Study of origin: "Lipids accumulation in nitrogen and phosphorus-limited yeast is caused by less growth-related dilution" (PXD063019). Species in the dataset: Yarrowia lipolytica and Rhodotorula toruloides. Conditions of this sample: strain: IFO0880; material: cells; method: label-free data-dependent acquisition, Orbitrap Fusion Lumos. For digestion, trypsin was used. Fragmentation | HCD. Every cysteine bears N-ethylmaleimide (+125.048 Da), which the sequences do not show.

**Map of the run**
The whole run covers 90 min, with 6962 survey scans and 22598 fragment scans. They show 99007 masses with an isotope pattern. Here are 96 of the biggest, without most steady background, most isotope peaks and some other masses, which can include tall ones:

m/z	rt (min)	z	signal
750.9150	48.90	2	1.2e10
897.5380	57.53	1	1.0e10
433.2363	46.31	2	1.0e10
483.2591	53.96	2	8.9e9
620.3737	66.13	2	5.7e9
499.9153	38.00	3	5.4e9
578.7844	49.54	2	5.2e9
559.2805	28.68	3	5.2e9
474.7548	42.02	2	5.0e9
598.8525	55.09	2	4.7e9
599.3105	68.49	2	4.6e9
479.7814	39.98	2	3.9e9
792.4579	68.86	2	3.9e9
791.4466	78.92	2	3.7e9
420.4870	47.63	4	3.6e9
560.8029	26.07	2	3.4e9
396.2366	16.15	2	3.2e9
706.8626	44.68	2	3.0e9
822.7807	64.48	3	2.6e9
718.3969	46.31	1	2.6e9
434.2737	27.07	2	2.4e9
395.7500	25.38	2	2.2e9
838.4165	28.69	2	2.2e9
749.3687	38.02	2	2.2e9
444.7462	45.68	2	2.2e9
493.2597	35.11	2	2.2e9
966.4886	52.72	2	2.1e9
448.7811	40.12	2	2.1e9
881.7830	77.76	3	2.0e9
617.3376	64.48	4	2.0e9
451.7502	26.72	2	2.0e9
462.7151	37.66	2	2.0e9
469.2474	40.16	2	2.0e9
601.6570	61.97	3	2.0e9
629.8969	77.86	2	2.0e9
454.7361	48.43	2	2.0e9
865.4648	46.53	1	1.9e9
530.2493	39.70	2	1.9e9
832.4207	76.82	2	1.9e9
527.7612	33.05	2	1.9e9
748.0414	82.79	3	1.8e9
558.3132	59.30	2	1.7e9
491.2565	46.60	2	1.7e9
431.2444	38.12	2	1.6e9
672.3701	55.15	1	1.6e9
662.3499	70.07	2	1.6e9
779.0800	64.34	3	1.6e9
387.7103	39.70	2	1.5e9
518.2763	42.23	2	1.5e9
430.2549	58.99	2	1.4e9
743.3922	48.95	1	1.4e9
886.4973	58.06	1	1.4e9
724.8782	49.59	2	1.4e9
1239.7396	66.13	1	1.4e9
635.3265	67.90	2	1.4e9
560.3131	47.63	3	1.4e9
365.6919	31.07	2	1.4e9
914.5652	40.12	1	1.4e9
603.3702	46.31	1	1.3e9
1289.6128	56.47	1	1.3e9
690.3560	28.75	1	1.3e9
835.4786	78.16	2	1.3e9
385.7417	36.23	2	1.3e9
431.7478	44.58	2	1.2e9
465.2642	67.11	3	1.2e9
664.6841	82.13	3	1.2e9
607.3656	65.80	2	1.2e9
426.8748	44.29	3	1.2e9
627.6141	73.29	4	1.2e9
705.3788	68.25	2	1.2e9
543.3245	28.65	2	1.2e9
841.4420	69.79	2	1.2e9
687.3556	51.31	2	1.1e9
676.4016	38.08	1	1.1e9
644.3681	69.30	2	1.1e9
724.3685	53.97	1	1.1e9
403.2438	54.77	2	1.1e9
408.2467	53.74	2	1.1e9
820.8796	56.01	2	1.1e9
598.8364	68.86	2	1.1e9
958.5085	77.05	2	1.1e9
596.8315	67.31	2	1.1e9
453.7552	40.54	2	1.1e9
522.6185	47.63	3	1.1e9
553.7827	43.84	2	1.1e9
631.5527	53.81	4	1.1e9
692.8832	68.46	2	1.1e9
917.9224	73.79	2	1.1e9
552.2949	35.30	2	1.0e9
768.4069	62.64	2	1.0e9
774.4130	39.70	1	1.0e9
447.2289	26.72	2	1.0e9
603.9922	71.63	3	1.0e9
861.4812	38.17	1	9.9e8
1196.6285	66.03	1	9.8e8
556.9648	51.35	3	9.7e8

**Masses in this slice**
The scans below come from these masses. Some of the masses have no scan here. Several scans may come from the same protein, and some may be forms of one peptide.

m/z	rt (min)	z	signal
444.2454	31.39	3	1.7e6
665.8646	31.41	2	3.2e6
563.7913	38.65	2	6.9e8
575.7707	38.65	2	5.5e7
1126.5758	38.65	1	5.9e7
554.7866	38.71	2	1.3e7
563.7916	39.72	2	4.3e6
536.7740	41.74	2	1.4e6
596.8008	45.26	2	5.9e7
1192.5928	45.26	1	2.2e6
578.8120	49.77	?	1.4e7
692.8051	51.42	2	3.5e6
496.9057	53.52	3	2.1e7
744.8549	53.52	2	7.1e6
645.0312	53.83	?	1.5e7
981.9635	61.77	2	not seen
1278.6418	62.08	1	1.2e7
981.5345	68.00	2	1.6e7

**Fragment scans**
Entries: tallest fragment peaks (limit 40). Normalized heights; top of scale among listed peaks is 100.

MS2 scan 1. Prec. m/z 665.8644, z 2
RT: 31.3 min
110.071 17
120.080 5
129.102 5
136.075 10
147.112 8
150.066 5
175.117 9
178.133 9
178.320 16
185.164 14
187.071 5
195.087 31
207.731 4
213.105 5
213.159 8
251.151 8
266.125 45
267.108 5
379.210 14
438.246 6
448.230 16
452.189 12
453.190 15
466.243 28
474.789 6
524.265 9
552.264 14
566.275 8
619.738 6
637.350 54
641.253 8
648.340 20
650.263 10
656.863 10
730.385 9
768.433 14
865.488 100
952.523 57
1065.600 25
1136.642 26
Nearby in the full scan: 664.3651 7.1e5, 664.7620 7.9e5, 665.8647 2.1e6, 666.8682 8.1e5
Best hit: GHALSPPPAVTQR
Conf.: 0.99
Other possibilities: nothing close
From: Proteophosphoglycan ppg4 (FGENESH: predicted gene_9.214, A0A0K3CK07)
Fragment matches:
110.071	immonium H
175.117	y1
195.087	b2
266.125	b3
379.210	b4
438.246	a5
448.230	b5-H2O
466.243	b5
637.350	y12++
656.863	prec-H2O++
768.433	y7
865.488	y8
952.523	y9
1065.600	y10
1136.642	y11

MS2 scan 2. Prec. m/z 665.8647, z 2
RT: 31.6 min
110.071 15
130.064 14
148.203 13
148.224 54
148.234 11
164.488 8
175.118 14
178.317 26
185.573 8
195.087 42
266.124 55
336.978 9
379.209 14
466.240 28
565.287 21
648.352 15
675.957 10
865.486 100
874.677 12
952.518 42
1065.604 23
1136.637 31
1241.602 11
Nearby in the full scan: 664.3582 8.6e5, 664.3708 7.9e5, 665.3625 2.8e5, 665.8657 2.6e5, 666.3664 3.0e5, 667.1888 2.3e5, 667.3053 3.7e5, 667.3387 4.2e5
The same precursor as scan 1 and at about the same time. Shared peaks include scan 1's b3, b4, b5, y1, y8, y9, y10 and y11.
Best hit: GHALSPPPAVTQR
Conf.: 0.90
Other possibilities: nothing close
From: Proteophosphoglycan ppg4 (FGENESH: predicted gene_9.214, A0A0K3CK07)
Fragment matches:
110.071	immonium H
175.118	y1
195.087	b2
266.124	b3
379.209	b4
466.240	b5
865.486	y8
952.518	y9
1065.604	y10
1136.637	y11

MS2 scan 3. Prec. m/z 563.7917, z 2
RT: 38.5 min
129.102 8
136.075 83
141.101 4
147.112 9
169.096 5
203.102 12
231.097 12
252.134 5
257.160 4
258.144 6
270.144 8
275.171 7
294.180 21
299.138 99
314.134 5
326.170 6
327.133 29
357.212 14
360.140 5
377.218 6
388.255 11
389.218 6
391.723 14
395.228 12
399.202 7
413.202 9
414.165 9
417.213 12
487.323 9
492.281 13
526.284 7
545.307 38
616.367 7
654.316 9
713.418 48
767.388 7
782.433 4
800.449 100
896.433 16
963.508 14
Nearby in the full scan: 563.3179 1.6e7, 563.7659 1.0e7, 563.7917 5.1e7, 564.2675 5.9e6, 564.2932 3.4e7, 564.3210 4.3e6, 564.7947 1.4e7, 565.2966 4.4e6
Best hit: YYSPEVIQK
Conf.: 0.99
Other possibilities: nothing close
From: phosphoglucomutase (alpha-D-glucose-1,6-bisphosphate-dependent) (FGENESH: predicted gene_11.240, A0A0K3CLR6)
Fragment matches:
129.102	y1-H2O
136.075	immonium Y
147.112	y1
257.160	y2-H2O
258.144	y2-NH3
275.171	y2
299.138	a2
314.134	SPE internal
326.170	PEV internal
327.133	b2
357.212	y6++
388.255	y3
391.723	y7-H2O++
413.202	SPEV internal
414.165	b3
487.323	y4
616.367	y5
713.418	y6
782.433	y7-H2O
800.449	y7
963.508	y8

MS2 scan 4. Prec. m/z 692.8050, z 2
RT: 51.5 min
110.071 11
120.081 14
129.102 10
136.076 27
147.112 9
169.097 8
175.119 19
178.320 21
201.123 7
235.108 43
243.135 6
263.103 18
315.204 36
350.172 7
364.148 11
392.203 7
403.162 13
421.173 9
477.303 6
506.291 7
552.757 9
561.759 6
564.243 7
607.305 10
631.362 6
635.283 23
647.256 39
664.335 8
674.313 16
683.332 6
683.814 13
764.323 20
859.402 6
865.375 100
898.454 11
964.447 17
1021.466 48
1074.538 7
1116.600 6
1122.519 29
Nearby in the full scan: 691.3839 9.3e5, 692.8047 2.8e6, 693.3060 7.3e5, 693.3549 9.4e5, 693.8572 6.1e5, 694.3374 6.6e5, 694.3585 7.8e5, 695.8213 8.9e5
Best hit: DFTGVTEAEMER
Conf.: 0.99
Other possibilities: nothing close
From: Pre-mRNA-splicing factor SLU7 (AAT19DRAFT_13474, A0A2T0AEN5)
Fragment matches:
120.081	immonium F
175.119	y1
201.123	VT internal
235.108	a2
263.103	b2
364.148	b3
403.162	b4-H2O
421.173	b4
552.757	y10-H2O++
561.759	y10++
564.243	y4
635.283	y5
764.323	y6
865.375	y7
964.447	y8
1021.466	y9
1122.519	y10

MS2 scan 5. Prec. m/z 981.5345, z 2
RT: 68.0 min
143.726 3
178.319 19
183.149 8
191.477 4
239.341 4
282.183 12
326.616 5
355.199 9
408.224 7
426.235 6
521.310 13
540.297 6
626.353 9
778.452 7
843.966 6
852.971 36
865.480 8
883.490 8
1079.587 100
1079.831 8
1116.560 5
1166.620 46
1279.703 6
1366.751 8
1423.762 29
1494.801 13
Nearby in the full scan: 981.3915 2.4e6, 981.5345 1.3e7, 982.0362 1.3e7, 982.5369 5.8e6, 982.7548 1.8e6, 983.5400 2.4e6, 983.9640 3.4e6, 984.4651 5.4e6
Best hit: GSIPIAGSLSPPGGLAAQSGPK
Conf.: 0.90
Other possibilities: nothing close
From: phosphoglucomutase (alpha-D-glucose-1,6-bisphosphate-dependent) (FGENESH: predicted gene_11.240, A0A0K3CLR6)
Fragment matches:
282.183	PIA internal
355.199	b4
426.235	PIAGS internal
521.310	b6-H2O
540.297	y12++
778.452	b9-H2O
843.966	y19-H2O++
852.971	y19++
865.480	b10-H2O
883.490	b10
1079.587	y12
1166.620	y13
1279.703	y14
1423.762	y16
1494.801	y17

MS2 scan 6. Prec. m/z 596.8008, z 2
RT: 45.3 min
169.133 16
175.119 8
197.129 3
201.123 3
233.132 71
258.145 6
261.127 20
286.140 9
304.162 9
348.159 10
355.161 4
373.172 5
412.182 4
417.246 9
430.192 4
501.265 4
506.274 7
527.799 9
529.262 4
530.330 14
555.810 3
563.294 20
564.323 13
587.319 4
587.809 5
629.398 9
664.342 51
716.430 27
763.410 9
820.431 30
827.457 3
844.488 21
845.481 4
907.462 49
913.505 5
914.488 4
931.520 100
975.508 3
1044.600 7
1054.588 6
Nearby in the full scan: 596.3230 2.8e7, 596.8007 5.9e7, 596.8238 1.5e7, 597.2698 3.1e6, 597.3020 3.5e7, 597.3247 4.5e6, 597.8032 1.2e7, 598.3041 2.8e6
Best hit: DGLSGVTGPYAR
Conf.: 0.99
Other possibilities: nothing close
From: phosphoglucomutase (alpha-D-glucose-1,6-bisphosphate-dependent) (FGENESH: predicted gene_11.240, A0A0K3CLR6)
Fragment matches:
175.119	y1
258.145	a3
286.140	b3
355.161	b4-H2O
373.172	b4
412.182	b5-H2O
430.192	b5
501.265	a6
506.274	y4
529.262	b6
563.294	y5
664.342	y6
763.410	y7
820.431	y8
907.462	y9

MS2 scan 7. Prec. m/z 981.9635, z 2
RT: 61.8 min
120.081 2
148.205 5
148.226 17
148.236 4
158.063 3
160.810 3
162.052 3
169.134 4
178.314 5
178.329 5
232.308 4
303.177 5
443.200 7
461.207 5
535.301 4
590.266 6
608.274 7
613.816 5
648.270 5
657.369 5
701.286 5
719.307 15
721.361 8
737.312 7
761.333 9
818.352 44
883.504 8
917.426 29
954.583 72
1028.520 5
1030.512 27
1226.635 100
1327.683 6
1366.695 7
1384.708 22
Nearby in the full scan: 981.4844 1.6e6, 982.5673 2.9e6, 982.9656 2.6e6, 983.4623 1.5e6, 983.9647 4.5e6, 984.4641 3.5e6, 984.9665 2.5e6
Best hit: AASEGYGTPVIVGPMDDAGR
Conf.: 0.90
Other possibilities: nothing close
From: HbrB-like-domain containing protein (AAT19DRAFT_14571, A0A2T0A872)
Fragment matches:
303.177	y3
613.816	y12++
719.307	b8-H2O
737.312	b8
761.333	y7
818.352	y8
917.426	y9
1028.520	b11-H2O
1030.512	y10
1226.635	y12
1327.683	y13
1366.695	y14-H2O
1384.708	y14

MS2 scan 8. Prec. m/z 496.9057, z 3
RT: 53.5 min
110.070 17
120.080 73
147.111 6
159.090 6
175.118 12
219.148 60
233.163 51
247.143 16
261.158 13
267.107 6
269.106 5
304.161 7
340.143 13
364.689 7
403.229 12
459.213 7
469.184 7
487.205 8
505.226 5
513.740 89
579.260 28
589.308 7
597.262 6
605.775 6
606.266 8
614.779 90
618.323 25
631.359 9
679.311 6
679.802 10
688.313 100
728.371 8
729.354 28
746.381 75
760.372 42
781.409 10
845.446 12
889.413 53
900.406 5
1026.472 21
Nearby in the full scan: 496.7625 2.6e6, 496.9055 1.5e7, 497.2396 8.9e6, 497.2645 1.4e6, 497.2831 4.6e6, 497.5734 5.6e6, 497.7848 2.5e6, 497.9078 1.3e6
Best hit: LFAMHEGNWVER
Conf.: 0.99
Other possibilities: nothing close
From: Proteophosphoglycan ppg4 (FGENESH: predicted gene_9.214, A0A0K3CK07)
Fragment matches:
110.070	immonium H
120.080	immonium F
159.090	immonium W
175.118	y1
233.163	a2
261.158	b2
267.107	HE internal
269.106	MH internal
304.161	y2
340.143	AMH internal
403.229	y3
459.213	y11+++
469.184	AMHE internal
505.226	y8-NH3++
513.740	y8++
579.260	y9++
589.308	y4
605.775	y10-H2O++
606.266	y10-NH3++
614.779	y10++
679.311	y11-H2O++
679.802	y11-NH3++
688.313	y11++
760.372	y6
889.413	y7
900.406	b8
1026.472	y8

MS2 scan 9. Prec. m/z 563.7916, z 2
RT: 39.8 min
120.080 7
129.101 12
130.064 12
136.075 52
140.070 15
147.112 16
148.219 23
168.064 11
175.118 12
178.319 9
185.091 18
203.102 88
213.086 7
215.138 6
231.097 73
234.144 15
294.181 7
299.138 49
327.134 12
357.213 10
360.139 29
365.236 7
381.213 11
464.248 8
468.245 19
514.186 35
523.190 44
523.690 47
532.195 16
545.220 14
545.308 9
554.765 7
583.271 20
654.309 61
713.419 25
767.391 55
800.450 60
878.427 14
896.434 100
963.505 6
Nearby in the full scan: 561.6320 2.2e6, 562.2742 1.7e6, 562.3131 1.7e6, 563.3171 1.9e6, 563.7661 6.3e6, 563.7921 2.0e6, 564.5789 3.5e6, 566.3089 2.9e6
The same precursor as scan 3. The peaks in common include that scan's b2, y1, y6, y6++, y7 and y8.
Best hit: YYSPEVIQK
Conf.: 0.98
Other possibilities: nothing close
From: phosphoglucomutase (alpha-D-glucose-1,6-bisphosphate-dependent) (FGENESH: predicted gene_11.240, A0A0K3CLR6)
Fragment matches:
129.101	y1-H2O
136.075	immonium Y
147.112	y1
299.138	a2
327.134	b2
357.213	y6++
713.419	y6
800.450	y7
963.505	y8
Further peaks fit a co-eluting peptide: TEELADSFSK (2+), giving b2 231.097, y2 234.144, b3 360.139, y3 381.213, y4 468.245, y5 583.271, y6 654.309, y7 767.391, y8 896.434

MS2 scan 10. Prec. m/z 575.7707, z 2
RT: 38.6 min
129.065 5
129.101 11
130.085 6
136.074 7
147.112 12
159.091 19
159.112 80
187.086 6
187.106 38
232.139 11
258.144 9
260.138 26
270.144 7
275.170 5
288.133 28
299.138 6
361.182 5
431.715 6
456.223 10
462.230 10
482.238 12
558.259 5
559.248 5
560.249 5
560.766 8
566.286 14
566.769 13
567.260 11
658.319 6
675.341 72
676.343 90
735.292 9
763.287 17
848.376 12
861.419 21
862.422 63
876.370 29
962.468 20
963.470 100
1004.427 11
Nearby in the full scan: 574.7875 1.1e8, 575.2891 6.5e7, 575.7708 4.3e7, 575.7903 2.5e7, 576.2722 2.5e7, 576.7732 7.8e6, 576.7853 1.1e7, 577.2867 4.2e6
Best hit: YYSPEVIQK with an aluminium ion in place of three protons (+23.958 Da) (unlocalised)
Conf.: 0.35
Other possibilities: nothing close
From: phosphoglucomutase (alpha-D-glucose-1,6-bisphosphate-dependent) (FGENESH: predicted gene_11.240, A0A0K3CLR6), if the peptide is right
Fragment matches:
129.101	y1-H2O
130.085	y1-NH3
136.074	immonium Y
147.112	y1
258.144	y2-NH3
275.170	y2
299.138	a2
566.769	prec-H2O++
567.260	prec-NH3++
735.292	a6
763.287	b6
848.376	a7
876.370	b7
1004.427	b8

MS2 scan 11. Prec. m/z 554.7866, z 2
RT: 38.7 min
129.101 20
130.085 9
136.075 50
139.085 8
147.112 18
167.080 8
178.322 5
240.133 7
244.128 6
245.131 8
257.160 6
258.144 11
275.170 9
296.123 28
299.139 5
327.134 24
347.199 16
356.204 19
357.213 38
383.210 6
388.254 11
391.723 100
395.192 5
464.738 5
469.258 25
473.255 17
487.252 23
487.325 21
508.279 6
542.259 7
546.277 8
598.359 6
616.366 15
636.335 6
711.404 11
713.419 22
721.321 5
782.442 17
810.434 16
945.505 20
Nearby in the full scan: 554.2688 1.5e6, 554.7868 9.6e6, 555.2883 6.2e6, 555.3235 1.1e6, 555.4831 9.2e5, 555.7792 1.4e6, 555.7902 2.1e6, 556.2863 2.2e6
Relative to scan 9, this peptide measures about 18.01 Da lighter. Recurring here: scan 9's b2, y1, y6 and y6++. Moved by the same mass: scan 9's y7 to 782.442, y8 to 945.505.
Best hit: YYS[Dehydrated]PEVIQK
Conf.: 0.90
Other possibilities: nothing close
From: phosphoglucomutase (alpha-D-glucose-1,6-bisphosphate-dependent) (FGENESH: predicted gene_11.240, A0A0K3CLR6)
Fragment matches:
129.101	y1-H2O
130.085	y1-NH3
136.075	immonium Y
139.085	S[Dehydrated]P-CO internal
147.112	y1
167.080	S[Dehydrated]P internal
257.160	y2-H2O
258.144	y2-NH3
275.170	y2
296.123	S[Dehydrated]PE internal
299.139	a2
327.134	b2
357.213	y6++
383.210	y7-NH3++
388.254	y3
391.723	y7++
395.192	S[Dehydrated]PEV internal
464.738	y8-NH3++
473.255	y8++
487.325	y4
546.277	prec-NH3++
598.359	y5-H2O
616.366	y5
713.419	y6
721.321	b6
782.442	y7
945.505	y8

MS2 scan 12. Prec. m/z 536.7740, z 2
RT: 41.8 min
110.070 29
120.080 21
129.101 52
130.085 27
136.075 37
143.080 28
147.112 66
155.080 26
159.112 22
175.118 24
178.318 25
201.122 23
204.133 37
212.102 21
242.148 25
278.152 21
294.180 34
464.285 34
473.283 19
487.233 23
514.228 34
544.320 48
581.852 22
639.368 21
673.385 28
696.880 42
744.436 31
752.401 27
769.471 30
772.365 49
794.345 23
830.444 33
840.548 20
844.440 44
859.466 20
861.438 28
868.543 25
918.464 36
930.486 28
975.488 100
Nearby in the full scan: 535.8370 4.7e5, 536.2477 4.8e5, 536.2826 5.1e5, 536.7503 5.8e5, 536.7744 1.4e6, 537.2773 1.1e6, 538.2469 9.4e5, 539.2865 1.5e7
Best hit: PGGPNADFGIK
Conf.: 0.99
Other possibilities: nothing close
From: phosphoglucomutase (alpha-D-glucose-1,6-bisphosphate-dependent) (FGENESH: predicted gene_11.240, A0A0K3CLR6)
Fragment matches:
120.080	immonium F
129.101	y1-H2O
130.085	y1-NH3
147.112	y1
155.080	b2
212.102	b3
464.285	y4
861.438	y8
918.464	y9
975.488	y10

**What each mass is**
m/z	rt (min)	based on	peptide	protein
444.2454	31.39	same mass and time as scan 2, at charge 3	GHALSPPPAVTQR	Proteophosphoglycan ppg4 (A0A0K3CK07)
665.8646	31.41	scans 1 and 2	GHALSPPPAVTQR	Proteophosphoglycan ppg4 (A0A0K3CK07)
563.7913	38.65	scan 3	YYSPEVIQK	phosphoglucomutase (alpha-D-glucose-1,6-bisphosphate-dependent) (A0A0K3CLR6)
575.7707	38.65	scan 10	YYSPEVIQK with an aluminium ion in place of three protons (+23.958 Da) (unlocalised) (only a guess)	phosphoglucomutase (alpha-D-glucose-1,6-bisphosphate-dependent) (A0A0K3CLR6), if the peptide is right
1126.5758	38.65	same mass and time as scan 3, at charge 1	YYSPEVIQK	phosphoglucomutase (alpha-D-glucose-1,6-bisphosphate-dependent) (A0A0K3CLR6)
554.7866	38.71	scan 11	YYS[Dehydrated]PEVIQK	phosphoglucomutase (alpha-D-glucose-1,6-bisphosphate-dependent) (A0A0K3CLR6)
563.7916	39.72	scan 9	YYSPEVIQK	phosphoglucomutase (alpha-D-glucose-1,6-bisphosphate-dependent) (A0A0K3CLR6)
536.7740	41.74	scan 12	PGGPNADFGIK	phosphoglucomutase (alpha-D-glucose-1,6-bisphosphate-dependent) (A0A0K3CLR6)
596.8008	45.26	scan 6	DGLSGVTGPYAR	phosphoglucomutase (alpha-D-glucose-1,6-bisphosphate-dependent) (A0A0K3CLR6)
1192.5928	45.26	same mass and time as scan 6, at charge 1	DGLSGVTGPYAR	phosphoglucomutase (alpha-D-glucose-1,6-bisphosphate-dependent) (A0A0K3CLR6)
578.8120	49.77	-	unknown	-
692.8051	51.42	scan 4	DFTGVTEAEMER	Pre-mRNA-splicing factor SLU7 (A0A2T0AEN5)
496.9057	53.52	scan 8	LFAMHEGNWVER	Proteophosphoglycan ppg4 (A0A0K3CK07)
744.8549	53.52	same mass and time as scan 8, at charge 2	LFAMHEGNWVER	Proteophosphoglycan ppg4 (A0A0K3CK07)
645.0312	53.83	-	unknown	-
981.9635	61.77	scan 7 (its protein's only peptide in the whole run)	AASEGYGTPVIVGPMDDAGR	HbrB-like-domain containing protein (A0A2T0A872) (rests on one peptide)
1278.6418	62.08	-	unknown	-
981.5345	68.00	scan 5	GSIPIAGSLSPPGGLAAQSGPK	phosphoglucomutase (alpha-D-glucose-1,6-bisphosphate-dependent) (A0A0K3CLR6)

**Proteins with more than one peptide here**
- Scans 1, 2 and 8: 2 peptides of Proteophosphoglycan ppg4 (FGENESH: predicted gene_9.214, A0A0K3CK07). These scans cover residues 711-723 and 1262-1273 of its 1360 residues.
- Scans 3, 5, 6, 9, 11 and 12: 4 peptides of phosphoglucomutase (alpha-D-glucose-1,6-bisphosphate-dependent) (FGENESH: predicted gene_11.240, A0A0K3CLR6). These scans cover residues 666-687, 1285-1293, 1340-1350 and 1436-1447 of its 2206 residues. Scan 10 may belong here too.